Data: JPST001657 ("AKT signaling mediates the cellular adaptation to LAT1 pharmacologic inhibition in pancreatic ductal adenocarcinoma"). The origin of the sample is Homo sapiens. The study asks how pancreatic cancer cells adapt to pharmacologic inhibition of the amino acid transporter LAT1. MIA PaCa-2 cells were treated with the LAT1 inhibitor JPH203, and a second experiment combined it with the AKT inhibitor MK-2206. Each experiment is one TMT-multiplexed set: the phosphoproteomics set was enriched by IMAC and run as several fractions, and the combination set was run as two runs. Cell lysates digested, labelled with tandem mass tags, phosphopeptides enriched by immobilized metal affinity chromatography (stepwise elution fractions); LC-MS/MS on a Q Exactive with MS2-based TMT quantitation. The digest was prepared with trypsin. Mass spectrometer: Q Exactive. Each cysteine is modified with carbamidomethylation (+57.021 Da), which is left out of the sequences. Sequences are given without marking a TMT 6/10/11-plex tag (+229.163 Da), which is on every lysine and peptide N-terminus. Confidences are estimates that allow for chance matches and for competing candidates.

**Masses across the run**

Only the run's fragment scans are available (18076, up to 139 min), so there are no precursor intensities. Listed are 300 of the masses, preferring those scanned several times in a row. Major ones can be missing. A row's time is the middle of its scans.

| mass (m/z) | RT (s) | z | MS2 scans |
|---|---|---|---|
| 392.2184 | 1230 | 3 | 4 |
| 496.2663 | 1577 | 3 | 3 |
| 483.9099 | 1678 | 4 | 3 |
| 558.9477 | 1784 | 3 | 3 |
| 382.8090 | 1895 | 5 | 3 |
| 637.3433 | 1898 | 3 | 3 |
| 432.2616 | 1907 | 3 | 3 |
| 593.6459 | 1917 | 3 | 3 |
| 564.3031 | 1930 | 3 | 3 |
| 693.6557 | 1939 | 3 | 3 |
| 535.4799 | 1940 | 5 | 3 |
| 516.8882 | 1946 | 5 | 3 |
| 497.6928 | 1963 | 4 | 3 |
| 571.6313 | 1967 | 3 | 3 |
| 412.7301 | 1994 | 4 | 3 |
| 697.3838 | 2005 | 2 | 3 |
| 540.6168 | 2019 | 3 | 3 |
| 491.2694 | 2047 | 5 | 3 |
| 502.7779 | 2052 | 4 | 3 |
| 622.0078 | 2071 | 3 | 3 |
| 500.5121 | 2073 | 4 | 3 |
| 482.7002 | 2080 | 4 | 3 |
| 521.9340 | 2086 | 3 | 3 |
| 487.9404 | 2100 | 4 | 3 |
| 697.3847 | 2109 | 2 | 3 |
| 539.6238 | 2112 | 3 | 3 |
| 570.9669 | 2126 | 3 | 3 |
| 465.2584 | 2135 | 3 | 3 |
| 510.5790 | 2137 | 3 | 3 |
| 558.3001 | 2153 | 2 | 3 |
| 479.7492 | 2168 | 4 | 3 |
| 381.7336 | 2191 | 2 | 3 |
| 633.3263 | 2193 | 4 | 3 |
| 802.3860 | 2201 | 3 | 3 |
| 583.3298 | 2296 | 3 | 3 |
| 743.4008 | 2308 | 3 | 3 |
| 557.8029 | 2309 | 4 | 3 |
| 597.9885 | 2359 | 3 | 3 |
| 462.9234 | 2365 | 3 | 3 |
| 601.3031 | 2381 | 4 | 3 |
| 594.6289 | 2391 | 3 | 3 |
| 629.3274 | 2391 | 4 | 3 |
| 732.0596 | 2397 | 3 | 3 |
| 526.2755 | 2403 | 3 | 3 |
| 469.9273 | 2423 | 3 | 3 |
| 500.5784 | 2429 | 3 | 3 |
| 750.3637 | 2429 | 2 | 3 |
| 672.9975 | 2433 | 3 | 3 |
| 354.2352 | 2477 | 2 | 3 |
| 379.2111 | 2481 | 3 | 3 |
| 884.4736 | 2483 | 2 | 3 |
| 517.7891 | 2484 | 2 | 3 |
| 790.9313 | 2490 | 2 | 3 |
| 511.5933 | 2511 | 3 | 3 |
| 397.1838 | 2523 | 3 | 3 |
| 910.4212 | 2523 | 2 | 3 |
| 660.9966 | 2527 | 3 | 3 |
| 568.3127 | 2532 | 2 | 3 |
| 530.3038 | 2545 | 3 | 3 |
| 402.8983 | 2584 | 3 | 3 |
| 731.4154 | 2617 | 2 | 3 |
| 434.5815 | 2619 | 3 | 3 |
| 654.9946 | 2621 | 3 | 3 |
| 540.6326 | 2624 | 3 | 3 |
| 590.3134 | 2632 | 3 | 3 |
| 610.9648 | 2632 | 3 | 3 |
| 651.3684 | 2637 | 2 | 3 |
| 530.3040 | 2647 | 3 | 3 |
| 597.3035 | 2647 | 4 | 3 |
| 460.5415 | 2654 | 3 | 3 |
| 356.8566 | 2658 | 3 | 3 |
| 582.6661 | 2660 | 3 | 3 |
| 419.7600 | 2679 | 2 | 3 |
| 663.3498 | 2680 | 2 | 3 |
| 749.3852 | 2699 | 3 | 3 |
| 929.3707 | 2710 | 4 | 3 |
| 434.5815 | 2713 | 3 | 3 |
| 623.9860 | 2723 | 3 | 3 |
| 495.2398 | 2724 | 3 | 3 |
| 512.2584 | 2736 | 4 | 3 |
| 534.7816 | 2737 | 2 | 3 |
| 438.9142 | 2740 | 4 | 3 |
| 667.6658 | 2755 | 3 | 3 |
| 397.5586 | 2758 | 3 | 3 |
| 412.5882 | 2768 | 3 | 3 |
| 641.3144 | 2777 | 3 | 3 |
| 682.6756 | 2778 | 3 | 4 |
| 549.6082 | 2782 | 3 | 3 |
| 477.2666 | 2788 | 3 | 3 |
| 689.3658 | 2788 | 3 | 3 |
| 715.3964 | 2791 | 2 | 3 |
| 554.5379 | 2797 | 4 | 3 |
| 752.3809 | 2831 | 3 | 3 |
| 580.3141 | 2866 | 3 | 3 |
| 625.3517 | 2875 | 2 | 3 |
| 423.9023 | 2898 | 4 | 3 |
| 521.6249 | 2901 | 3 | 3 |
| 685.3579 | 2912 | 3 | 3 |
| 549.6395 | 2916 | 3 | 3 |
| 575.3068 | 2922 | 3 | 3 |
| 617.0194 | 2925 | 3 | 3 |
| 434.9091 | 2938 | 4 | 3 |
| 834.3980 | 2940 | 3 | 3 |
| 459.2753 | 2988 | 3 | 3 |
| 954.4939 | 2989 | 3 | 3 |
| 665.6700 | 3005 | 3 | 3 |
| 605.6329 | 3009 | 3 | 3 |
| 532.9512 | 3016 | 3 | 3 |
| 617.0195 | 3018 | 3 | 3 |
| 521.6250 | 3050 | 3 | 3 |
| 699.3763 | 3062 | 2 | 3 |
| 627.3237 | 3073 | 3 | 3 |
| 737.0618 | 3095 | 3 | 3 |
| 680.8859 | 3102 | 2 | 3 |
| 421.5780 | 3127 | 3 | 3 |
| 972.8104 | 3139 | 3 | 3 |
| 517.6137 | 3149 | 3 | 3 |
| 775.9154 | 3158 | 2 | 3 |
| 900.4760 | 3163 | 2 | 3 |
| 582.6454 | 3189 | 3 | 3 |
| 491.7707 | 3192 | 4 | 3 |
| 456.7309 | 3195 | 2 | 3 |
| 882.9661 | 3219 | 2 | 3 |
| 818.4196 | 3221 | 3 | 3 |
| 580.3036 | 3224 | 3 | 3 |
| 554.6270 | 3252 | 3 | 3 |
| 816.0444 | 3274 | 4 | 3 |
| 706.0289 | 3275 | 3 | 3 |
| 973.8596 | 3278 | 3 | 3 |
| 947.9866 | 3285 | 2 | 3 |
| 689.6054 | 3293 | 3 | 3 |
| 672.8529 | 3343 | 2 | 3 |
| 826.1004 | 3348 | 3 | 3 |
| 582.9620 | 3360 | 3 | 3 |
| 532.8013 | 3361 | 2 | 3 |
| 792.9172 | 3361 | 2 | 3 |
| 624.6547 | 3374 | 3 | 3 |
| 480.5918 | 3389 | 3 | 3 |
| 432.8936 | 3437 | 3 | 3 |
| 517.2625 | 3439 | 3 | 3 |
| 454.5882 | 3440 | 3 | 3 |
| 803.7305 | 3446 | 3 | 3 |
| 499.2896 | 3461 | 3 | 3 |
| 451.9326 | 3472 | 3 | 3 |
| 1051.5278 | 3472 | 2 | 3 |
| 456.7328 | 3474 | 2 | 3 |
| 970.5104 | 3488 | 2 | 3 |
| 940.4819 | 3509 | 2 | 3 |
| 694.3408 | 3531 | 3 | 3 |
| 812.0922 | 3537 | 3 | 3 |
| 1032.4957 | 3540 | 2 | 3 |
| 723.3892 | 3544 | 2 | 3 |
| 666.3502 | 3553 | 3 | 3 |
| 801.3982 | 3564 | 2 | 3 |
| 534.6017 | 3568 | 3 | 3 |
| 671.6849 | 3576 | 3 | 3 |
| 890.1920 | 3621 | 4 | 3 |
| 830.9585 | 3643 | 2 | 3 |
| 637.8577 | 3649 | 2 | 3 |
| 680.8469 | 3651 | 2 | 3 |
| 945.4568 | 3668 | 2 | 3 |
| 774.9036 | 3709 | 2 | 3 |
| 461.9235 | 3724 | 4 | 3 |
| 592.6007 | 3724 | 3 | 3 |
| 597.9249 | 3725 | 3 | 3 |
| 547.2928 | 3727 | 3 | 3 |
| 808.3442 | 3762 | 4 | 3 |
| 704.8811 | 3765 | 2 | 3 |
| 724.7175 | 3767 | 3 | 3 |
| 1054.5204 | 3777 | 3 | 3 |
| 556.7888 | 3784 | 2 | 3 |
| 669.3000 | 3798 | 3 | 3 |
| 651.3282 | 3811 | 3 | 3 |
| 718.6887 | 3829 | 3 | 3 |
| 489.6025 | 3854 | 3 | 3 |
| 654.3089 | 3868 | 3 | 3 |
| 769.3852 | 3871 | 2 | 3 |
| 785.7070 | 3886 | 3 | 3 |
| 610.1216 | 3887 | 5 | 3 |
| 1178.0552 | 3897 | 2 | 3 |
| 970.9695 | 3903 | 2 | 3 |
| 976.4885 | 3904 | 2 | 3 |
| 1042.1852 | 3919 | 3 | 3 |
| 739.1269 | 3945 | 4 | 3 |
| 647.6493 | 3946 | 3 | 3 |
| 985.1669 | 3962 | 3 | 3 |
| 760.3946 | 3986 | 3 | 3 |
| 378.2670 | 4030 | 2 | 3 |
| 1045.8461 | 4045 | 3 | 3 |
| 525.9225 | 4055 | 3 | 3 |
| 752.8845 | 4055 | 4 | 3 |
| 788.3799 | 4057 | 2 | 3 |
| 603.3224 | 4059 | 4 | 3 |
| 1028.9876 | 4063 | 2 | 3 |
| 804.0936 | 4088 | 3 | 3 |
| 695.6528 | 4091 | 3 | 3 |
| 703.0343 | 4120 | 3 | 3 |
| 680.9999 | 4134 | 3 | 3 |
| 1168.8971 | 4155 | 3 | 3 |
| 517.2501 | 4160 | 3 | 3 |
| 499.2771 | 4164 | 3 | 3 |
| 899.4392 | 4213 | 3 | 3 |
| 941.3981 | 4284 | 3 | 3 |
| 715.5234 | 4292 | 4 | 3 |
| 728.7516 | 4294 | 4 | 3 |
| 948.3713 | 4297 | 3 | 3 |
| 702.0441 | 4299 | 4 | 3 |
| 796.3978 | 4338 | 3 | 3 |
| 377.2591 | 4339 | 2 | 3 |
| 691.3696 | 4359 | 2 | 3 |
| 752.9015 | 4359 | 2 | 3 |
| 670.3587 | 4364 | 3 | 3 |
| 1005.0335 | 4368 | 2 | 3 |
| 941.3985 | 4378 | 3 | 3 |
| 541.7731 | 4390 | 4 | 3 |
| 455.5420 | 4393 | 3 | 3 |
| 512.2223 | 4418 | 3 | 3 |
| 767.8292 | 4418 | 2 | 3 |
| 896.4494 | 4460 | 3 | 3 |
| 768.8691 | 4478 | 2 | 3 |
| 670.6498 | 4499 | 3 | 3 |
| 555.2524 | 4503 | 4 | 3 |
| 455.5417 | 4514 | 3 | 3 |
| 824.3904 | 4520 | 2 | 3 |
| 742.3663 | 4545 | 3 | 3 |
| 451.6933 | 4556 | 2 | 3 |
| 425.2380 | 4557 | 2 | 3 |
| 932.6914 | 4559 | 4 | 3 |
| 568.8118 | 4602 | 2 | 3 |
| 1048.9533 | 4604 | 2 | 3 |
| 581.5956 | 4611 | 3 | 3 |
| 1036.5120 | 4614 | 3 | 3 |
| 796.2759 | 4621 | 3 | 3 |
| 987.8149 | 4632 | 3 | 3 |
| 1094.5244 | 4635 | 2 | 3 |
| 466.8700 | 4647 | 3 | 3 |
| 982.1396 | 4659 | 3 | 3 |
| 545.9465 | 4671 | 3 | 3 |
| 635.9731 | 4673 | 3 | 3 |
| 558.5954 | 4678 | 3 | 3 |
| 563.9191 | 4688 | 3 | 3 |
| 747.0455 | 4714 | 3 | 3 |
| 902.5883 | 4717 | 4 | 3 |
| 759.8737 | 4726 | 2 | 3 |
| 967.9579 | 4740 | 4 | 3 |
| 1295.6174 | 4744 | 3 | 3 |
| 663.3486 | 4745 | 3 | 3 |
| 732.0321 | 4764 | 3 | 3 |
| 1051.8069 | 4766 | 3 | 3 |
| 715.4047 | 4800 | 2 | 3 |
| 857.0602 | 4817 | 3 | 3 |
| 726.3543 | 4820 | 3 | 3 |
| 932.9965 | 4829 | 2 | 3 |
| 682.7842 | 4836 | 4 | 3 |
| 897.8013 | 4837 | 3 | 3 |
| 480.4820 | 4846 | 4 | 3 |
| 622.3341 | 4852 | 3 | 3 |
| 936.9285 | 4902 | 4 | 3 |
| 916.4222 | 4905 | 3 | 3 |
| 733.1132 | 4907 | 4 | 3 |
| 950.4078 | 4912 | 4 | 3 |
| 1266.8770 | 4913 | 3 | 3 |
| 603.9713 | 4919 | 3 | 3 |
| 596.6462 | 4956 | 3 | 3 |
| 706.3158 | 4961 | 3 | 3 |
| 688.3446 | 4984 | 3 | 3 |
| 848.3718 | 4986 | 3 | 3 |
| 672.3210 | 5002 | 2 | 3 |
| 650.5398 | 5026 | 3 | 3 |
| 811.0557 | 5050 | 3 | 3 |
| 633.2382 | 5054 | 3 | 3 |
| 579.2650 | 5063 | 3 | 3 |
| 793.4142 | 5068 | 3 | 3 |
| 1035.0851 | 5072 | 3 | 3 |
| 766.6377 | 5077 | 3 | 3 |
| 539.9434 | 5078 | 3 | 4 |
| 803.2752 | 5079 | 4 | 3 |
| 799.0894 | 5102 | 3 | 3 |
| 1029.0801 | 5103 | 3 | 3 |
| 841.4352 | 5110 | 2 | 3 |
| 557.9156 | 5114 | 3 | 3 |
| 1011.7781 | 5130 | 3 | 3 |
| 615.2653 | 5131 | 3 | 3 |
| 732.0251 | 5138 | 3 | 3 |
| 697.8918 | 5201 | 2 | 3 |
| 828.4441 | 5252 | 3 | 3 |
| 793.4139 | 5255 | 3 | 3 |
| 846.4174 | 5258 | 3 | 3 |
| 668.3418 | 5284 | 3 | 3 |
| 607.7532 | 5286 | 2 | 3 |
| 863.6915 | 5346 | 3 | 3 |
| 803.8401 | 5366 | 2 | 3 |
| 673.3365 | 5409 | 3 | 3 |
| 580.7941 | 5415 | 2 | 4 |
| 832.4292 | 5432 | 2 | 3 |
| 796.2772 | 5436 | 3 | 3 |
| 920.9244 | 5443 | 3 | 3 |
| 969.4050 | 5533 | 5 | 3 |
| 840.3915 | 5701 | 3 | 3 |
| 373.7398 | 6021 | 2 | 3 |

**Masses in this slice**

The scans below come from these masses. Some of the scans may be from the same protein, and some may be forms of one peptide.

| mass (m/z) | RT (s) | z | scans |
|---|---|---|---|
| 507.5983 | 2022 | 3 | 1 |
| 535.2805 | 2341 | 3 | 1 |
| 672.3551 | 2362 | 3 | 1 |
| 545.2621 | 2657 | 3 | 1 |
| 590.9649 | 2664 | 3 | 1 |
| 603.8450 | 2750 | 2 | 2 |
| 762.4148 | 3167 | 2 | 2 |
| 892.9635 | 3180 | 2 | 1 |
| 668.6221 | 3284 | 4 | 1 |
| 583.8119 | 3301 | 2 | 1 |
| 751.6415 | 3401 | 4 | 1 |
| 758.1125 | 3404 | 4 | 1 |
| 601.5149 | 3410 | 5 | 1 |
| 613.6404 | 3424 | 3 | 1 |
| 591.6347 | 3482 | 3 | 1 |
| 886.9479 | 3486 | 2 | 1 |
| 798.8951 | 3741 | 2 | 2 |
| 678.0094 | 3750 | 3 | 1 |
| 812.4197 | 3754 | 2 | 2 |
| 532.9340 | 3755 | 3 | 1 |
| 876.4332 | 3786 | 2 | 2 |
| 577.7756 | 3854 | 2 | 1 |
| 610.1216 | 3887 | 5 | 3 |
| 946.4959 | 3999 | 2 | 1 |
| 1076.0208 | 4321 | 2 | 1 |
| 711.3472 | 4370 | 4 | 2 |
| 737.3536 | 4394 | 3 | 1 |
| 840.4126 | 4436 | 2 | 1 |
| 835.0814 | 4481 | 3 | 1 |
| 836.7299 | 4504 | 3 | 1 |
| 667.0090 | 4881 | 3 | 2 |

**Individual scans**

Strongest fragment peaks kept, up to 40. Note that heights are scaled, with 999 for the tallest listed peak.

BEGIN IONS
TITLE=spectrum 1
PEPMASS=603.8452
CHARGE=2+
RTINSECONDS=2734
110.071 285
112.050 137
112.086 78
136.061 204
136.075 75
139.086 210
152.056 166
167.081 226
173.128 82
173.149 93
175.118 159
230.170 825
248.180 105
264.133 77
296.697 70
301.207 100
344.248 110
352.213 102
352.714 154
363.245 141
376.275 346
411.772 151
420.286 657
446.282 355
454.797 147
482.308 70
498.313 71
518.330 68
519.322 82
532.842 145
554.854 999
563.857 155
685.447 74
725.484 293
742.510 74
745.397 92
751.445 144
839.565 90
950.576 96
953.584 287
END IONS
Possible sequences: no confident match

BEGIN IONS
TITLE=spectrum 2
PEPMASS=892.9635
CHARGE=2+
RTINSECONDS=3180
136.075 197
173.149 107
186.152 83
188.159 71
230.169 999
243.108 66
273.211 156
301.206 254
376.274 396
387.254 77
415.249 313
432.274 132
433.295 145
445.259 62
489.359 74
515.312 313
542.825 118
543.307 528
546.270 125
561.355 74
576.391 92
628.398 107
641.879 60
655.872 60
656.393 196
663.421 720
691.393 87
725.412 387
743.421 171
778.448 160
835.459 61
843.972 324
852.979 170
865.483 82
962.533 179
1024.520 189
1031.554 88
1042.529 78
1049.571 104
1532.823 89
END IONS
Possible sequences:
1) ANQISPS(ph)N(deam)SSLK: 90%
Peaks accounted for: 230.169: whole tag, 243.108: internal NQ, 273.211: a1, 301.206: b1, 376.274: y1, 387.254: a2, 415.249: b2, 489.359: y2, 515.312: a3, 543.307: b3, 576.391: y3, 628.398: a4, 656.393: b4, 663.421: y4, 725.412: b5-H2O, 743.421: b5, 778.448: y5, 843.972: parent-H3PO4^2+, 1024.520: b8-H3PO4, 1031.554: y8-H3PO4

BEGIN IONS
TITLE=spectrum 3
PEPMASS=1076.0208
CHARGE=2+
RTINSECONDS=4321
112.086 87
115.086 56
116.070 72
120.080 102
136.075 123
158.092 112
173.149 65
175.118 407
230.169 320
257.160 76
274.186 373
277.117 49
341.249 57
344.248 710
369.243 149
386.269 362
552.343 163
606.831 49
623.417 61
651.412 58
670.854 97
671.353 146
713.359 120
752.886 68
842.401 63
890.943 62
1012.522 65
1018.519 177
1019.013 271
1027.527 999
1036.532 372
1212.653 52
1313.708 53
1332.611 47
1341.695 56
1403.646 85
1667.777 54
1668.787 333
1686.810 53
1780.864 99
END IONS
Possible sequences:
1) RPS(ph)VASSVSEEYFEVR: 65%
2) RPSVAS(ph)SVSEEYFEVR: 10%
3) RPSVASS(ph)VSEEYFEVR: 10%
4) RPSVASSVS(ph)EEYFEVR: 5%
Same sequence; the site is what is uncertain.
Peaks accounted for, assuming the first: 112.086: immonium R-NH3, 120.080: immonium F, 136.075: immonium Y, 158.092: y1-NH3, 175.118: y1, 230.169: whole tag, 257.160: y2-NH3, 274.186: y2, 386.269: b1, 552.343: b3-H3PO4, 651.412: b4-H3PO4, 670.854: b11-H3PO4^2+, 671.353: b11-H3PO4^2+ iso1, 713.359: y5, 842.401: y6, 1667.777: y15-H3PO4

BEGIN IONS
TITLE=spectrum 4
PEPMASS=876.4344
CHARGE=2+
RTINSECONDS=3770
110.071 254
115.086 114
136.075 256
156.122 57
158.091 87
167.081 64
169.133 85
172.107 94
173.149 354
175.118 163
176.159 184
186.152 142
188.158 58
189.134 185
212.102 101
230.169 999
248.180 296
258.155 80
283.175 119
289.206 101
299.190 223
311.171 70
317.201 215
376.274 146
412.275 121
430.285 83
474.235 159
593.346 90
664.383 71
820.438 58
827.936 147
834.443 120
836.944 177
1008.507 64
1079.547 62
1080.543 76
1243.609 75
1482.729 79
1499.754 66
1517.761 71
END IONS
Possible sequences:
1) TVSFS(ph)SMPTEK: 30%
2) TVSFSS(ph)MPTEK: 30%
3) TVSFSSMPT(ph)EK: 20%
4) TVS(ph)FSSMPTEK: 10%
Same sequence; the site is what is uncertain.
Peaks accounted for, assuming the first: 230.169: whole tag, 376.274: y1, 412.275: b2-H2O, 430.285: b2, 664.383: b4, 820.438: b6-H3PO4, 834.443: y5

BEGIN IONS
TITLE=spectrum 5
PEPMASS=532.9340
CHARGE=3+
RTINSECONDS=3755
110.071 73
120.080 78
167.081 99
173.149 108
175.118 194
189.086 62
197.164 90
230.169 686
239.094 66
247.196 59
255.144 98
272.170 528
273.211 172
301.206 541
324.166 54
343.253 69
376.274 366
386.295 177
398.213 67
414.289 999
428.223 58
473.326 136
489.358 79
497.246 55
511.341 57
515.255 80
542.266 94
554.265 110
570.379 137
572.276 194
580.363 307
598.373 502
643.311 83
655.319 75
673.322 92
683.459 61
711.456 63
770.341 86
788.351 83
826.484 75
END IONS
Possible sequences:
1) ALPSLNTGSSS(ph)PR as its M+1 isotope: 80%
2) ALPSLNTGSS(ph)SPR as its M+1 isotope: 5%
Same sequence; the site is what is uncertain.
Peaks accounted for, assuming the first: 175.118: y1, 230.169: whole tag, 255.144: y2-NH3, 272.170: y2, 273.211: a1, 301.206: b1, 386.295: a2, 414.289: b2, 428.223: y4-H3PO4, 511.341: b3, 515.255: y5-H3PO4, 570.379: a4, 572.276: y6-H3PO4, 580.363: b4-H2O, 598.373: b4, 673.322: y7-H3PO4, 683.459: a5, 711.456: b5

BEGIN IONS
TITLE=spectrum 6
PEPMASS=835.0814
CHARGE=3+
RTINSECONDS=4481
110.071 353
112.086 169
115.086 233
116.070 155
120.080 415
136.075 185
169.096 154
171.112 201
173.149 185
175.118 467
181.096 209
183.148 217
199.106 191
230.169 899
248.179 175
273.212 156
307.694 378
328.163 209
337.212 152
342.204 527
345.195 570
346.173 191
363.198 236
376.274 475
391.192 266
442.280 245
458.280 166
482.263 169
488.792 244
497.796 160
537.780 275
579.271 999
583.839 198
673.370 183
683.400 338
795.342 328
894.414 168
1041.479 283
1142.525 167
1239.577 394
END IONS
Possible sequences:
1) DLRS(ph)PLTATPTFVTDSESTR: 99%
Peaks accounted for: 112.086: immonium R-NH3, 120.080: immonium F, 171.112: internal TP-CO, 175.118: y1, 181.096: internal TP-H2O, 199.106: internal TP, 230.169: whole tag, 307.694: b3^2+, 342.204: b4-H3PO4^2+, 345.195: b1, 346.173: y3-NH3, 363.198: y3, 391.192: b4^2+, 458.280: b2, 497.796: b7-H3PO4^2+, 537.780: b7-H2O^2+, 579.271: y5, 583.839: b9-H3PO4^2+, 683.400: b4-H3PO4, 795.342: y7, 894.414: y8, 1041.479: y9, 1142.525: y10, 1239.577: y11

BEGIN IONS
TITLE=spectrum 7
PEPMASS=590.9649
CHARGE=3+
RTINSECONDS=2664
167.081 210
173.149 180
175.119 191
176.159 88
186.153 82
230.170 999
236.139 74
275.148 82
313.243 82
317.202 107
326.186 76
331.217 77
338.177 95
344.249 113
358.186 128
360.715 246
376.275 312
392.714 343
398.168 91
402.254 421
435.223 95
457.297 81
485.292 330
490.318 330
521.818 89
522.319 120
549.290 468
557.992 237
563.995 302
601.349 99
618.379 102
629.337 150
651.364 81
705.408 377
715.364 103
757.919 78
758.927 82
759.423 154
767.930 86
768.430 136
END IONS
Possible sequences:
1) TAM(ox)PS(ph)PGVSQNK: 99%
Peaks accounted for: 230.170: whole tag, 331.217: b1, 376.275: y1, 402.254: b2, 485.292: b3-CH4SO, 490.318: y2, 549.290: b3, 601.349: y3-NH3, 618.379: y3, 705.408: y4, 715.364: b5-H3PO4

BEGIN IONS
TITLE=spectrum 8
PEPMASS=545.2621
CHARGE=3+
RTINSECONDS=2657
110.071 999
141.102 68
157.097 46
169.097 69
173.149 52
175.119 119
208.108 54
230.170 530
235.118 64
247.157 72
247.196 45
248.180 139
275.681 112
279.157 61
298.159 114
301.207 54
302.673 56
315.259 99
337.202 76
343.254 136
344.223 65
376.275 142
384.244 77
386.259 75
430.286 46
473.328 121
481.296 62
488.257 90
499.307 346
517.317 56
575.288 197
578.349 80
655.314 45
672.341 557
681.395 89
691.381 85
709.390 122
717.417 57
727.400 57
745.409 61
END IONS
Possible sequences:
1) ISS(ph)PMHPSAGGQR: 98%
Peaks accounted for: 110.071: immonium H, 175.119: y1, 230.170: whole tag, 235.118: internal HP, 315.259: a1, 343.254: b1, 430.286: b2, 488.257: y5, 499.307: b3-H3PO4, 575.288: y6, 655.314: y7-NH3, 672.341: y7, 727.400: b5-H3PO4

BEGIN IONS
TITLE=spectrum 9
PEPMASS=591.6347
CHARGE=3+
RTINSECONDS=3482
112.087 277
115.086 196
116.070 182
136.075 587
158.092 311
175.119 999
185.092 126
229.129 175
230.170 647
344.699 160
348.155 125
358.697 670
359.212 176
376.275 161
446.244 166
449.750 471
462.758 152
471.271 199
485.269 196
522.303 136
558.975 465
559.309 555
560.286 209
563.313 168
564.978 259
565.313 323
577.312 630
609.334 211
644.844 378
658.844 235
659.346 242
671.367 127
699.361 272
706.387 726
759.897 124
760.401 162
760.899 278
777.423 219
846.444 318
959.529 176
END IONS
Possible sequences:
1) ESNRLS(ph)APSYLAR: 99%
Peaks accounted for: 112.087: immonium R-NH3, 136.075: immonium Y, 158.092: y1-NH3, 175.119: y1, 185.092: internal PS, 229.129: y2-NH3, 230.170: whole tag, 348.155: internal PSY, 358.697: b4^2+, 359.212: b1, 446.244: b2, 449.750: b6-H3PO4^2+, 485.269: b7-H3PO4^2+, 522.303: y4, 558.975: parent-H3PO4^3+, 559.309: parent-H3PO4^3+ iso1, 560.286: b3, 577.312: b9-H3PO4^2+, 609.334: y5, 658.844: b10-H3PO4^2+, 659.346: b10-H3PO4^2+ iso1, 699.361: b4-NH3, 706.387: y6, 760.401: y7-NH3, 777.423: y7, 846.444: y8-H3PO4, 959.529: y9-H3PO4

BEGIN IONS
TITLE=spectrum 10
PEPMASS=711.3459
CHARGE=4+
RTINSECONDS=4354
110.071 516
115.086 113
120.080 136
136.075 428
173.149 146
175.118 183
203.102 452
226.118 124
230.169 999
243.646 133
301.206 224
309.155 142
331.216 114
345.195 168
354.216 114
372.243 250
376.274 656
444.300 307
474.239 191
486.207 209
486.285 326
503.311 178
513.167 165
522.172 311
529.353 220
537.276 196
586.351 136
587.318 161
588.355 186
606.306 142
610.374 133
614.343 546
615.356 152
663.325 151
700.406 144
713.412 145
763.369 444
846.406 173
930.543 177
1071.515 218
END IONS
Possible sequences:
1) AANQVEETLHTHLPQT(ph)PETNFR: 90%
Peaks accounted for: 110.071: immonium H, 120.080: immonium F, 175.118: y1, 230.169: whole tag, 301.206: b1, 372.243: b2, 486.285: b3, 537.276: y4, 586.351: a4, 614.343: b4, 713.412: b5, 763.369: y6, 846.406: y7-H3PO4, 1071.515: y9-H3PO4

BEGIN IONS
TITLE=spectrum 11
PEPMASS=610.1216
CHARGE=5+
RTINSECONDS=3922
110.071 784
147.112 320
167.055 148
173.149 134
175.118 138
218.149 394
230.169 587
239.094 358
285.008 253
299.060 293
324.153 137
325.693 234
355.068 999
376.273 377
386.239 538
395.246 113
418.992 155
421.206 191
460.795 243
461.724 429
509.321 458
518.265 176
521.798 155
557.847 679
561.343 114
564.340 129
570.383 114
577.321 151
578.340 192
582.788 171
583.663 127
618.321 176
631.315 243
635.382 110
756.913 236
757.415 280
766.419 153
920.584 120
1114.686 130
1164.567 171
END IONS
Possible sequences:
1) ELS(ph)HEDLEPPPEHIPPPPRPPK: 90%
Peaks accounted for: 110.071: immonium H, 230.169: whole tag, 324.153: internal EPP, 376.273: y1, 421.206: internal EPPP, 460.795: y6^2+, 461.724: b6-H3PO4^2+, 509.321: y7^2+, 518.265: b7-H3PO4^2+, 557.847: y8^2+, 570.383: y3, 582.788: b8-H3PO4^2+, 631.315: b9-H3PO4^2+, 920.584: y6, 1114.686: y8, 1164.567: b8-H3PO4

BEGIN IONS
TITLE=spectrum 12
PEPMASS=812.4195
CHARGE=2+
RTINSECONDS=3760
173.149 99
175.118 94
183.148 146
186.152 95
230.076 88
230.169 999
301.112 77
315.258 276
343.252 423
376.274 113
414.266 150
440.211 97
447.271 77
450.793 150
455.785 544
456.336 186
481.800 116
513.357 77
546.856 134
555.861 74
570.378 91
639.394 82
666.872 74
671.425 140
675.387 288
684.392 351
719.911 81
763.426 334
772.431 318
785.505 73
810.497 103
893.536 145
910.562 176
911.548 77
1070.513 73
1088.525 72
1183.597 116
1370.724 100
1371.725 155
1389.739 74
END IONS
Possible sequences:
1) LLGGTRT(ph)PINDAS: 95%
Peaks accounted for: 230.076: internal ND, 230.169: whole tag, 301.112: internal NDA, 315.258: a1, 343.252: b1, 414.266: b6^2+, 440.211: internal PIND, 455.785: b7-H3PO4^2+, 456.336: b2, 513.357: b3, 570.378: b4, 671.425: b5, 675.387: b11-H3PO4^2+, 763.426: parent-H3PO4^2+, 810.497: b6-NH3, 910.562: b7-H3PO4, 1070.513: y11-H3PO4, 1183.597: y12-H3PO4

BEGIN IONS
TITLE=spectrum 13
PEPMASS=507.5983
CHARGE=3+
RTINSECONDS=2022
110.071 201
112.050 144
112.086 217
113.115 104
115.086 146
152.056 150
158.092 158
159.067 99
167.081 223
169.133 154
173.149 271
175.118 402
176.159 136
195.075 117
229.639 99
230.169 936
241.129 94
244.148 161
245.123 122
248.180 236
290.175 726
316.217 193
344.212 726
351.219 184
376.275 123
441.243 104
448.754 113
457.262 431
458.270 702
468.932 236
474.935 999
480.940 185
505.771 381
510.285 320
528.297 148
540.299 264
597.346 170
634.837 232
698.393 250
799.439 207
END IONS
Possible sequences:
1) NPS(ph)PTTRPVSR: 90%
Peaks accounted for: 112.086: immonium R-NH3, 158.092: y1-NH3, 175.118: y1, 229.639: y4^2+, 230.169: whole tag, 245.123: y2-NH3, 316.217: a1, 344.212: b1, 441.243: y4-NH3, 448.754: y8-NH3^2+, 457.262: y8^2+, 458.270: y4, 474.935: parent-H3PO4^3+, 510.285: b3-H3PO4, 540.299: y10-H3PO4^2+, 597.346: y5-NH3, 698.393: y6-NH3, 799.439: y7-NH3

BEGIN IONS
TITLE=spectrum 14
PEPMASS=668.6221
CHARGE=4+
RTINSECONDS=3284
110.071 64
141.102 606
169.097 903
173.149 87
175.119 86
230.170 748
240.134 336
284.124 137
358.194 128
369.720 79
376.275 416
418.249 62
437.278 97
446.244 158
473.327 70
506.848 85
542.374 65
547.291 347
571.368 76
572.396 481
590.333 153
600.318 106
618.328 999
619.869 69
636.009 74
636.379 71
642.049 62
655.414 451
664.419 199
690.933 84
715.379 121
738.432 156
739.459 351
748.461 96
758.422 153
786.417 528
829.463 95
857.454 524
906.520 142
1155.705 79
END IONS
Possible sequences:
1) SETAPAAPAAPAPAEKT(ph)PVK: 99%
Peaks accounted for: 141.102: internal AP-CO, 169.097: internal AP, 230.170: whole tag, 240.134: internal APA, 376.275: y1, 418.249: a2, 446.244: b2, 506.848: y5-H3PO4^2+, 547.291: b3, 571.368: y6-H3PO4^2+, 572.396: y3, 590.333: a4, 600.318: b4-H2O, 618.328: b4, 655.414: y8-H3PO4^2+, 690.933: y9-H3PO4^2+, 715.379: b5, 739.459: y10-H3PO4^2+, 758.422: a6, 786.417: b6, 829.463: a7, 857.454: b7

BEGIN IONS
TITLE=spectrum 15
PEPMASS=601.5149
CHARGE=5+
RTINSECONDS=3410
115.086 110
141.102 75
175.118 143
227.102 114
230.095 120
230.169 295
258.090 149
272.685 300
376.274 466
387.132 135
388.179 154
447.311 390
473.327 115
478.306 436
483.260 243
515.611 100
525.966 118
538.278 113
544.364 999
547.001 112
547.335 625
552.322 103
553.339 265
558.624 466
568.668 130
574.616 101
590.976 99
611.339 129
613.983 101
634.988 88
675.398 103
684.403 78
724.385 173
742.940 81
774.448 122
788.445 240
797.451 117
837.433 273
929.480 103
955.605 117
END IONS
Possible sequences:
1) EKRT(ph)PAPEPEPCEASELPAK: 90%
Peaks accounted for: 227.102: internal PE, 230.095: internal PC-CO, 230.169: whole tag, 258.090: internal PC, 272.685: y3^2+, 376.274: y1, 387.132: internal EPC, 447.311: y2, 478.306: b4-H3PO4^2+, 483.260: b8^3+, 515.611: b9^3+, 544.364: y3, 558.624: b10^3+, 590.976: b11^3+, 611.339: b6^2+, 675.398: b8-H3PO4^2+, 724.385: b8^2+, 788.445: b10-H3PO4^2+, 837.433: b10^2+, 955.605: b4-H3PO4

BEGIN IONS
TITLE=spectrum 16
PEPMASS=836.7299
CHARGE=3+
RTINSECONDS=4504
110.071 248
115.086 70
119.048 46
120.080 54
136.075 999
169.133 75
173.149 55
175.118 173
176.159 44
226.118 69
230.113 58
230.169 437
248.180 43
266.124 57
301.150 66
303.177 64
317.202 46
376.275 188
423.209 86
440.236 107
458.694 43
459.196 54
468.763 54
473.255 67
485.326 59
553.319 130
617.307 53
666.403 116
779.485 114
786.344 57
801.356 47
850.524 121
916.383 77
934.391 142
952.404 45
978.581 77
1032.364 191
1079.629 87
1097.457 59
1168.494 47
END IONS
Possible sequences:
1) SSS(ph)SGSDDYAYTQALLLHQR: 30%
2) SS(ph)SSGSDDYAYTQALLLHQR: 30%
3) SSSS(ph)GSDDYAYTQALLLHQR: 15%
4) SSSSGS(ph)DDYAYTQALLLHQR: 10%
Same sequence; the site is what is uncertain.
Peaks accounted for, assuming the first: 110.071: immonium H, 136.075: immonium Y, 175.118: y1, 230.113: internal TQ, 230.169: whole tag, 266.124: internal HQ, 301.150: internal TQA, 303.177: y2, 317.202: b1, 423.209: y3-NH3, 440.236: y3, 473.255: b3-H3PO4, 553.319: y4, 617.307: b5-H3PO4, 666.403: y5, 779.485: y6, 850.524: y7, 934.391: b8-H3PO4, 978.581: y8, 1032.364: b8, 1079.629: y9, 1097.457: b9-H3PO4, 1168.494: b10-H3PO4

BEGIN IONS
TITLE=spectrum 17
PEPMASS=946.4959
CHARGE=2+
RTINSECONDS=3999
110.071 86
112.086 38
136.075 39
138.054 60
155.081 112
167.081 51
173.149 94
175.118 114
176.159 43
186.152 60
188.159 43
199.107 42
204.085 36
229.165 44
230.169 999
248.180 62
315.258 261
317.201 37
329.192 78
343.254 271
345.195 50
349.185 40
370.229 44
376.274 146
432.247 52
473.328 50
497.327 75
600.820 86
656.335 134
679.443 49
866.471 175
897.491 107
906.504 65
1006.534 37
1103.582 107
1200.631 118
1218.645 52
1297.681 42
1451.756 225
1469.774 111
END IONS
Possible sequences:
1) LPGPPPAS(ph)PIPTEGPR: 98%
Peaks accounted for: 112.086: immonium R-NH3, 155.081: internal PG, 175.118: y1, 199.107: internal PT, 230.169: whole tag, 315.258: a1, 329.192: y3, 343.254: b1, 349.185: internal PGPP, 497.327: b3, 600.820: y12-H3PO4^2+, 656.335: y6, 866.471: y8, 1006.534: y10-H3PO4, 1103.582: y11-H3PO4, 1200.631: y12-H3PO4, 1218.645: b10-H2O, 1297.681: y13-H3PO4, 1451.756: y15-H3PO4

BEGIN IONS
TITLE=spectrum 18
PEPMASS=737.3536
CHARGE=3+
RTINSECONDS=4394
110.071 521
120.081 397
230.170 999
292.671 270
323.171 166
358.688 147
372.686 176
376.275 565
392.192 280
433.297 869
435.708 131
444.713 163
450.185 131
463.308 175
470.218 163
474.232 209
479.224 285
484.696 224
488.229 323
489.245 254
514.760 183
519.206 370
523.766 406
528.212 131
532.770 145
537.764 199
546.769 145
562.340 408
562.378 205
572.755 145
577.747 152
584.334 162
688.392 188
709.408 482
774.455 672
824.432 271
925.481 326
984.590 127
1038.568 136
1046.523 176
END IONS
Possible sequences:
1) RES(ph)CGSSVLTDFEGK: 99%
Peaks accounted for: 120.081: immonium F, 230.170: whole tag, 292.671: b3-H3PO4^2+, 372.686: b4-H3PO4^2+, 376.275: y1, 433.297: y2, 444.713: b6-H3PO4^2+, 450.185: b5^2+, 484.696: b6-H2O^2+, 488.229: b7-H3PO4^2+, 528.212: b7-H2O^2+, 537.764: b8-H3PO4^2+, 562.340: y3, 577.747: b8-H2O^2+, 584.334: b3-H3PO4, 709.408: y4, 824.432: y5, 925.481: y6, 1038.568: y7

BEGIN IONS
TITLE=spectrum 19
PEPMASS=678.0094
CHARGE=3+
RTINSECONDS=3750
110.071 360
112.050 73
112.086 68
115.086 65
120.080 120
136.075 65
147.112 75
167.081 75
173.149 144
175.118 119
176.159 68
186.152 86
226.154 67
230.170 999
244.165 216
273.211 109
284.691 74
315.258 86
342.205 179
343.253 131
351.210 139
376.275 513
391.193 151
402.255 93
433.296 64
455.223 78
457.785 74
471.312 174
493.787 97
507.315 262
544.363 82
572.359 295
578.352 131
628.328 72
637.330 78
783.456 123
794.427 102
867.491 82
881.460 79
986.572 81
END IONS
Possible sequences:
1) LRS(ph)DAGLESDTAMK: 99%
Peaks accounted for: 112.086: immonium R-NH3, 230.170: whole tag, 284.691: b3-H3PO4^2+, 315.258: a1, 342.205: b4-H3PO4^2+, 343.253: b1, 376.275: y1, 391.193: b4^2+, 455.223: b6^2+, 507.315: y2, 578.352: y3, 628.328: b10-H3PO4^2+, 794.427: y5, 881.460: y6

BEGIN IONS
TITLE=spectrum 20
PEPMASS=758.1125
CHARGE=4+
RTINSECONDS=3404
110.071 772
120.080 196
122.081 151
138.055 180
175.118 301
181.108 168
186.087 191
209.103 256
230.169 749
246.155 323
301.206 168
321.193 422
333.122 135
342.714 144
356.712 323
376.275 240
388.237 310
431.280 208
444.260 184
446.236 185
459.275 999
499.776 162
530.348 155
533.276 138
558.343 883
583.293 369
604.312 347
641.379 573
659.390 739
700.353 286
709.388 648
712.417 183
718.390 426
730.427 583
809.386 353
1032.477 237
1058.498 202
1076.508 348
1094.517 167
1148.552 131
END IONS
Possible sequences:
1) ASAVTAM(ox)GQLSSQGLHAPTS(ph)PEHAEAR: 35%
2) ASAVTAM(ox)GQLS(ph)SQGLHAPTSPEHAEAR: 25%
3) ASAVTAM(ox)GQLSS(ph)QGLHAPTSPEHAEAR: 20%
4) ASAVTAM(ox)GQLSSQGLHAPT(ph)SPEHAEAR: 5%
Same sequence; the site is what is uncertain.
Peaks accounted for, assuming the first: 110.071: immonium H, 175.118: y1, 181.108: internal HA-CO, 186.087: internal GQ, 209.103: internal HA, 230.169: whole tag, 246.155: y2, 301.206: b1, 333.122: internal M(ox)GQ, 388.237: b2, 431.280: a3, 446.236: y4, 459.275: b3, 530.348: a4, 558.343: b4, 583.293: y5, 641.379: b5-H2O, 659.390: b5, 712.417: b6-H2O, 730.427: b6, 809.386: y7, 1076.508: y10-H3PO4

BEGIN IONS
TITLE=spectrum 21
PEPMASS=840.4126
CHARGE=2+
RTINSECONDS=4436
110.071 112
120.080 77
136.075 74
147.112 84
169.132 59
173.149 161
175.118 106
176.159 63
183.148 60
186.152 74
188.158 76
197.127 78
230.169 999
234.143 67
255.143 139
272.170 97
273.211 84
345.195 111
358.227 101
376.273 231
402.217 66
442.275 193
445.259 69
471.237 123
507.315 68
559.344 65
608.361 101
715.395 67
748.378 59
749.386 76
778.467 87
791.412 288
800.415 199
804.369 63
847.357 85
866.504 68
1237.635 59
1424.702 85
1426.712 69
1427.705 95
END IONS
Possible sequences:
1) DGS(ph)FGEGLTMK: 99%
Peaks accounted for: 120.080: immonium F, 230.169: whole tag, 345.195: b1, 376.273: y1, 402.217: b2, 471.237: b3-H3PO4, 507.315: y2, 608.361: y3, 778.467: y5, 791.412: parent-H3PO4^2+, 804.369: b6-H3PO4, 1237.635: y10-H3PO4

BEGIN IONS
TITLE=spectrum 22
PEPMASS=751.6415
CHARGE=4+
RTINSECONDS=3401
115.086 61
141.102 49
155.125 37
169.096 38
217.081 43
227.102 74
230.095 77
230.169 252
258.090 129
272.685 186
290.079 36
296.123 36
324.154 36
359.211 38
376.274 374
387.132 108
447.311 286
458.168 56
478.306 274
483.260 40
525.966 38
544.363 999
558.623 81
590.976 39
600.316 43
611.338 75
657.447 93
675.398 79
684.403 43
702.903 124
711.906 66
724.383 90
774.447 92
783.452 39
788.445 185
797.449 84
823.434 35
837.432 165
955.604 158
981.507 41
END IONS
Same neutral mass as scan 15, in a different charge state and at about the same time. Recurring here: that scan's b8^3+, b10^2+, b10^3+, b11^3+, y1, y2, y3 and y3^2+.
Possible sequences:
1) EKRT(ph)PAPEPEPCEASELPAK: 99%
Peaks accounted for: 141.102: internal PA-CO, 169.096: internal PA, 217.081: internal SE, 227.102: internal PE, 230.095: internal PC-CO, 230.169: whole tag, 258.090: internal PC, 272.685: y3^2+, 290.079: internal CE, 324.154: internal PEP, 359.211: b1, 376.274: y1, 387.132: internal EPC, 447.311: y2, 458.168: internal PCEA, 478.306: b4-H3PO4^2+, 483.260: b8^3+, 544.363: y3, 558.623: b10^3+, 590.976: b11^3+, 611.338: b6^2+, 657.447: y4, 675.398: b8-H3PO4^2+, 724.383: b8^2+, 788.445: b10-H3PO4^2+, 837.432: b10^2+, 955.604: b4-H3PO4, 981.507: b13-H3PO4^2+

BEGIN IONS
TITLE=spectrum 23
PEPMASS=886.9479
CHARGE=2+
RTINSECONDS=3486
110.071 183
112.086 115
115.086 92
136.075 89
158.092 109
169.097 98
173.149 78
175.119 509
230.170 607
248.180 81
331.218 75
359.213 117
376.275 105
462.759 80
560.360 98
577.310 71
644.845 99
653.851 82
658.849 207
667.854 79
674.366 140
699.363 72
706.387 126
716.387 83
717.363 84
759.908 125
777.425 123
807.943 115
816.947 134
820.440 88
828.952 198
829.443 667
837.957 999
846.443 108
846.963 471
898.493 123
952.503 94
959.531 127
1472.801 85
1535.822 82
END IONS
Same neutral mass as scan 9, at another charge and at about the same time. The peaks in common include that scan's b1, y1, y6 and y7.
Possible sequences:
1) ESNRLS(ph)APSYLAR: 99%
Peaks accounted for: 112.086: immonium R-NH3, 136.075: immonium Y, 158.092: y1-NH3, 169.097: internal AP, 175.119: y1, 230.170: whole tag, 331.218: a1, 359.213: b1, 577.310: b9-H3PO4^2+, 658.849: b10-H3PO4^2+, 699.363: b4-NH3, 706.387: y6, 716.387: b4, 777.425: y7, 837.957: parent-H3PO4^2+, 846.443: y8-H3PO4, 898.493: b6-H3PO4, 959.531: y9-H3PO4

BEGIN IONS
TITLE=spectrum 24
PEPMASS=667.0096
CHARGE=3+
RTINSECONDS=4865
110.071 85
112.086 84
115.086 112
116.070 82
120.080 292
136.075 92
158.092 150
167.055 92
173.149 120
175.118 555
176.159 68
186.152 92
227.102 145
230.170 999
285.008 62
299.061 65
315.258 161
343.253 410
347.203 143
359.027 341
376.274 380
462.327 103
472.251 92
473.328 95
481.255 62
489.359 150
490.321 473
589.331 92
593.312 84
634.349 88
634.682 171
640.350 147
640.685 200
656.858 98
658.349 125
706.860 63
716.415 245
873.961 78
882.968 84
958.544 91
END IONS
Possible sequences:
1) LFPELEERS(ph)LETAR: 99%
Peaks accounted for: 112.086: immonium R-NH3, 120.080: immonium F, 158.092: y1-NH3, 175.118: y1, 227.102: internal PE, 230.170: whole tag, 315.258: a1, 343.253: b1, 347.203: y3, 462.327: a2, 472.251: y8-H3PO4^2+, 490.321: b2, 589.331: y5, 593.312: y10-H3PO4^2+, 634.349: parent-H3PO4^3+, 634.682: parent-H3PO4^3+ iso1, 656.858: b9-H3PO4^2+, 658.349: y6-H3PO4, 716.415: b4, 958.544: b6

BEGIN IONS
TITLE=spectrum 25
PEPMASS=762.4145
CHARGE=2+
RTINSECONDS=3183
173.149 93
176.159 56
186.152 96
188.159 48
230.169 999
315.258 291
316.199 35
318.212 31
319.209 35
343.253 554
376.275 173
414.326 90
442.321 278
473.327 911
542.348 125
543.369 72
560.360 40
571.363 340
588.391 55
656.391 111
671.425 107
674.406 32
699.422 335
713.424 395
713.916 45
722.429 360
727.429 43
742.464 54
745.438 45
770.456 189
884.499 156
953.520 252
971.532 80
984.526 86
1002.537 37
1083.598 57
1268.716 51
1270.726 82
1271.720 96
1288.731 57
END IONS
Possible sequences:
1) LVEQANS(ph)PK: 99%
Peaks accounted for: 230.169: whole tag, 315.258: a1, 343.253: b1, 376.275: y1, 414.326: a2, 442.321: b2, 473.327: y2, 542.348: y3-H3PO4, 543.369: a3, 571.363: b3, 656.391: y4-H3PO4, 671.425: a4, 699.422: b4, 713.424: parent-H3PO4^2+, 727.429: y5-H3PO4, 742.464: a5, 770.456: b5, 884.499: b6, 953.520: b7-H3PO4, 984.526: y7-H3PO4, 1083.598: y8-H3PO4

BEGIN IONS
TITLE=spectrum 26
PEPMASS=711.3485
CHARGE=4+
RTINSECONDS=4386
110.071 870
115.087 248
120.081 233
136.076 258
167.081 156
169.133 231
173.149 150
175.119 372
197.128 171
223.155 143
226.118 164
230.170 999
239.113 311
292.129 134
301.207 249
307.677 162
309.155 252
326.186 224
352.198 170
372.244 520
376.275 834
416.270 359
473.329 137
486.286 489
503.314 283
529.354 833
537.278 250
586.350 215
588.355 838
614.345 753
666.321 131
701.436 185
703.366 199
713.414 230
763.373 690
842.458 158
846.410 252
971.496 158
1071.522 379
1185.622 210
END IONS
Same precursor as scan 10. Shared peaks include that scan's b1, b2, b3, b4, b5, y1, y4 and y6.
Possible sequences:
1) AANQVEETLHTHLPQT(ph)PETNFR: 99%
Peaks accounted for: 110.071: immonium H, 120.081: immonium F, 175.119: y1, 226.118: internal PQ, 230.170: whole tag, 239.113: internal HT, 301.207: b1, 352.198: internal TLH, 372.244: b2, 486.286: b3, 537.278: y4, 586.350: a4, 614.345: b4, 666.321: y5, 703.366: b11-H2O^2+, 713.414: b5, 763.373: y6, 842.458: b6, 846.410: y7-H3PO4, 971.496: b7, 1071.522: y9-H3PO4, 1185.622: b9

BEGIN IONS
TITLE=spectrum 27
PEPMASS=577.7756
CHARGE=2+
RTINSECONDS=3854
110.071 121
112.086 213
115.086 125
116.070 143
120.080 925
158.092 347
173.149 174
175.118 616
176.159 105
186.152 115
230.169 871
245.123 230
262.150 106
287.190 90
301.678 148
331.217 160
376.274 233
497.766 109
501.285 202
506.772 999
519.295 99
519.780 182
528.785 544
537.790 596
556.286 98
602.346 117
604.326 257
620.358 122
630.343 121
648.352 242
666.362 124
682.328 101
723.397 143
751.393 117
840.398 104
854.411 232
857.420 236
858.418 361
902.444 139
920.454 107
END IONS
Possible sequences:
1) TTS(ph)FFSR: 65%
2) TT(ph)SFFSR: 30%
Same sequence; the site is what is uncertain.
Peaks accounted for, assuming the first: 112.086: immonium R-NH3, 120.080: immonium F, 158.092: y1-NH3, 175.118: y1, 230.169: whole tag, 245.123: y2-NH3, 262.150: y2, 331.217: b1, 501.285: b3-H3PO4, 528.785: parent-H3PO4^2+, 556.286: y4, 648.352: b4-H3PO4

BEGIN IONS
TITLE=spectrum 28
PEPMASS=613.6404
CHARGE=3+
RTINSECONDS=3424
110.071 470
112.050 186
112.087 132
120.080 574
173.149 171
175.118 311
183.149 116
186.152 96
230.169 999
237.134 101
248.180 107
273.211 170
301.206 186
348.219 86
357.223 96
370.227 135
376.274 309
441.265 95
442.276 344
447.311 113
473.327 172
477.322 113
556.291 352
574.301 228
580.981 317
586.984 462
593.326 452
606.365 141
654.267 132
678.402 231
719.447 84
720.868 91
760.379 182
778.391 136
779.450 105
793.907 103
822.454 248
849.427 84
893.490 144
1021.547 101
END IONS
Possible sequences:
1) AS(ph)ADFGAAGSPRPLGR: 99%
Peaks accounted for: 112.087: immonium R-NH3, 120.080: immonium F, 175.118: y1, 230.169: whole tag, 273.211: a1, 301.206: b1, 348.219: y6^2+, 370.227: b2-H3PO4, 441.265: b3-H3PO4, 442.276: y4, 556.291: b4-H3PO4, 580.981: parent-H3PO4^3+, 593.326: y12^2+, 654.267: b4, 678.402: y6-NH3, 720.868: y15-H3PO4^2+, 760.379: b6-H3PO4, 822.454: y8-NH3, 893.490: y9-NH3, 1021.547: y11-NH3

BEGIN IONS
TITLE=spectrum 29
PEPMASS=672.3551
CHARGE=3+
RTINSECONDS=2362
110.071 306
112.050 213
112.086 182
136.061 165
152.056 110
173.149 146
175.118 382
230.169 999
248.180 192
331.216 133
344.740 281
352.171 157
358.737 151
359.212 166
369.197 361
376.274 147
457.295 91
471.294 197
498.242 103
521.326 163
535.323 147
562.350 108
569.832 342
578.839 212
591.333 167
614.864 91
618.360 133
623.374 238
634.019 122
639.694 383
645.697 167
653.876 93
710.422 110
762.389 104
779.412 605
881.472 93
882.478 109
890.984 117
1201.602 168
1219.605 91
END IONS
Possible sequences:
1) EKPQQS(ph)PAIEHGR: 99%
Peaks accounted for: 110.071: immonium H, 112.086: immonium R-NH3, 175.118: y1, 230.169: whole tag, 331.216: a1, 352.171: y3-NH3, 358.737: b2^2+, 359.212: b1, 369.197: y3, 471.294: b4^2+, 498.242: y4, 535.323: b5^2+, 569.832: b6-H3PO4^2+, 618.360: b7-H3PO4^2+, 639.694: parent-H3PO4^3+, 653.876: b8-H3PO4^2+, 710.422: b9-H3PO4^2+, 762.389: y7-NH3, 779.412: y7, 1201.602: y11-H3PO4, 1219.605: b6-NH3

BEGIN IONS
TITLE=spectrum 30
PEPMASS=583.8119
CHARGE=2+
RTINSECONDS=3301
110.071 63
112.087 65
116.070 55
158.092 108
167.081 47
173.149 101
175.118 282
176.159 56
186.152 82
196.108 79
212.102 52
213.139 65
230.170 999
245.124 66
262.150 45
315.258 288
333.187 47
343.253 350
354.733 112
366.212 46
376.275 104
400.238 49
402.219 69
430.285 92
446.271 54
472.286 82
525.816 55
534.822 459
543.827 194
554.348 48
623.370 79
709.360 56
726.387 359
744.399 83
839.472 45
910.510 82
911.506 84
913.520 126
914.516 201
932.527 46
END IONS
Possible sequences:
1) LPNS(ph)IASR: 90%
Peaks accounted for: 112.087: immonium R-NH3, 158.092: y1-NH3, 175.118: y1, 212.102: internal PN, 230.170: whole tag, 245.124: y2-NH3, 262.150: y2, 315.258: a1, 333.187: y3, 343.253: b1, 446.271: y4, 534.822: parent-H3PO4^2+, 554.348: b3, 623.370: b4-H3PO4, 726.387: y7-H3PO4

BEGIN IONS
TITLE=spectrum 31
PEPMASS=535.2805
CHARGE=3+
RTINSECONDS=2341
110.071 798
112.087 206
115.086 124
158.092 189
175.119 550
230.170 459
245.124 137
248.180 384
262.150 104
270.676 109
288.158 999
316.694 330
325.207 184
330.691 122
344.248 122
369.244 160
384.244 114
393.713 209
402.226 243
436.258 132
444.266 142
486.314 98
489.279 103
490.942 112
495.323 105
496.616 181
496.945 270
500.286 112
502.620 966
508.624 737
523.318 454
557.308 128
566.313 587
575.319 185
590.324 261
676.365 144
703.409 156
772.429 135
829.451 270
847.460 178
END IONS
Possible sequences:
1) RPGHGS(ph)LTNISR: 99%
Peaks accounted for: 110.071: immonium H, 112.087: immonium R-NH3, 158.092: y1-NH3, 175.119: y1, 230.170: whole tag, 245.124: y2-NH3, 262.150: y2, 270.676: b3^2+, 330.691: b4-NH3^2+, 402.226: b6-H3PO4^2+, 489.279: y4, 502.620: parent-H3PO4^3+, 523.318: b3-NH3, 566.313: b9-H3PO4^2+, 590.324: y5, 703.409: y6, 772.429: y7-H3PO4, 829.451: y8-H3PO4

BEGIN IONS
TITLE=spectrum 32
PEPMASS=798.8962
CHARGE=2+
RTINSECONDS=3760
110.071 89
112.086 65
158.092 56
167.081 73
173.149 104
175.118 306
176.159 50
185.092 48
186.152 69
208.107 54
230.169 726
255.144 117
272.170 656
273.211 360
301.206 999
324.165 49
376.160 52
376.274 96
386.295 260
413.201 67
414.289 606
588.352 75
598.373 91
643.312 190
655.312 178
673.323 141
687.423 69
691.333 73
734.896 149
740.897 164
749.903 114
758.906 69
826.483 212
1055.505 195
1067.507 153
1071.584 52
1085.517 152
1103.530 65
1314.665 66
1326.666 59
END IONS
Possible sequences:
1) ALPSLN(deam)T(ph)GSSSPR: 80%
Peaks accounted for: 112.086: immonium R-NH3, 158.092: y1-NH3, 167.081: internal PS-H2O, 175.118: y1, 185.092: internal PS, 230.169: whole tag, 255.144: y2-NH3, 272.170: y2, 273.211: a1, 301.206: b1, 386.295: a2, 413.201: internal PSLN(deam), 414.289: b2, 598.373: b4, 673.323: y7-H3PO4, 749.903: parent-H3PO4^2+, 826.483: b6, 1085.517: y11-H3PO4

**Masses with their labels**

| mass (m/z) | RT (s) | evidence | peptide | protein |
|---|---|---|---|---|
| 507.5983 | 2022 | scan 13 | NPS(ph)PTTRPVSR | CIZ1 |
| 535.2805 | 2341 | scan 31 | RPGHGS(ph)LTNISR | SRGAP1 |
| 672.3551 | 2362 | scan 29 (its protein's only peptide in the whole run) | EKPQQS(ph)PAIEHGR | MLF1 (rests on one peptide) |
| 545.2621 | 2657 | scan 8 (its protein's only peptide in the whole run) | ISS(ph)PMHPSAGGQR | SUPT5H (rests on one peptide) |
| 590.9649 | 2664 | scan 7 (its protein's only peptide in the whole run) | TAM(ox)PS(ph)PGVSQNK | BCL9L (rests on one peptide) |
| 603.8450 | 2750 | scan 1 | unlabelled | - |
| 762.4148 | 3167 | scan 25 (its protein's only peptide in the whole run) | LVEQANS(ph)PK | SLU7 (rests on one peptide) |
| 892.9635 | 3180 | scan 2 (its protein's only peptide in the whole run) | ANQISPS(ph)N(deam)SSLK | BCL9L (rests on one peptide) |
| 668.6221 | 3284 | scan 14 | SETAPAAPAAPAPAEKT(ph)PVK | H1-4 |
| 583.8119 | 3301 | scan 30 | LPNS(ph)IASR | TTC7A |
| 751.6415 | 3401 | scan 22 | EKRT(ph)PAPEPEPCEASELPAK | CIZ1 |
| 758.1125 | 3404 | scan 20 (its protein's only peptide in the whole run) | ASAVTAM(ox)GQLSSQGLHAPTS(ph)PEHAEAR (site uncertain) | BRAT1 (rests on one peptide) |
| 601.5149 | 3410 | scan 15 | EKRT(ph)PAPEPEPCEASELPAK | CIZ1 |
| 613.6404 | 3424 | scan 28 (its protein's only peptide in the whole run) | AS(ph)ADFGAAGSPRPLGR | SAPCD2 (rests on one peptide) |
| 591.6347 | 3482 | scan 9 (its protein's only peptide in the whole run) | ESNRLS(ph)APSYLAR | SAV1 (rests on one peptide) |
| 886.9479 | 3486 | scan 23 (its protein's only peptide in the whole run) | ESNRLS(ph)APSYLAR | SAV1 (rests on one peptide) |
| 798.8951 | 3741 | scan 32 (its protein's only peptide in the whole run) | ALPSLN(deam)T(ph)GSSSPR (uncertain) | TRAFD1, if the peptide is right (rests on one peptide) |
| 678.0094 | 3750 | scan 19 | LRS(ph)DAGLESDTAMK | DDX21 |
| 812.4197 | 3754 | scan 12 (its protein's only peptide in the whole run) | LLGGTRT(ph)PINDAS | SLC35F6 (rests on one peptide) |
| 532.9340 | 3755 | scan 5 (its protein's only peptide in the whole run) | ALPSLNTGSSS(ph)PR as its M+1 isotope (site uncertain) | TRAFD1 (rests on one peptide) |
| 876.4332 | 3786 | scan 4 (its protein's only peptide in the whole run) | TVSFS(ph)SMPTEK (site uncertain) | PLCL2 (rests on one peptide) |
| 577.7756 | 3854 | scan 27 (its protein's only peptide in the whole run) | TTS(ph)FFSR (site uncertain) | FRMD8 (rests on one peptide) |
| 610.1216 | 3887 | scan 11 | ELS(ph)HEDLEPPPEHIPPPPRPPK | PTPN1 |
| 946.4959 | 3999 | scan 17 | LPGPPPAS(ph)PIPTEGPR | PCNX3 |
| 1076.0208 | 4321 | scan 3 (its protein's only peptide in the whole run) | RPS(ph)VASSVSEEYFEVR (site uncertain) | FAM83G (rests on one peptide) |
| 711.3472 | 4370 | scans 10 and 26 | AANQVEETLHTHLPQT(ph)PETNFR | ZMYM4 |
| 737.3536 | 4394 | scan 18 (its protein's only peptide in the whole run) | RES(ph)CGSSVLTDFEGK | ZNF185 (rests on one peptide) |
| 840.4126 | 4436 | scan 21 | DGS(ph)FGEGLTMK | TTC7A |
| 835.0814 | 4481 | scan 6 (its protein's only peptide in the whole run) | DLRS(ph)PLTATPTFVTDSESTR | NR2C1 (rests on one peptide) |
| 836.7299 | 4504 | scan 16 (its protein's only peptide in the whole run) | SSS(ph)SGSDDYAYTQALLLHQR (site uncertain) | TAB3 (rests on one peptide) |
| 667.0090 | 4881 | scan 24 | LFPELEERS(ph)LETAR | PCNX3 |

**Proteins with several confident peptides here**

- Scans 2 and 7: 2 peptides of B-cell CLL/lymphoma 9-like protein (BCL9L, Q86UU0). These scans cover residues 84-95 and 1013-1024 of its 1499 residues.
- Scans 13, 15 and 22: 2 peptides of Cip1-interacting zinc finger protein (CIZ1, Q9ULV3). These scans cover residues 241-260 and 836-846 of its 898 residues.
- Scans 17 and 24: 2 peptides of Pecanex-like protein 3 (PCNX3, Q9H6A9). These scans cover residues 1017-1030 and 1902-1917 of its 2034 residues.
- Scans 21 and 30: 2 peptides of Tetratricopeptide repeat protein 7A (TTC7A, Q9ULT0). These scans cover residues 179-186 and 645-655 of its 858 residues.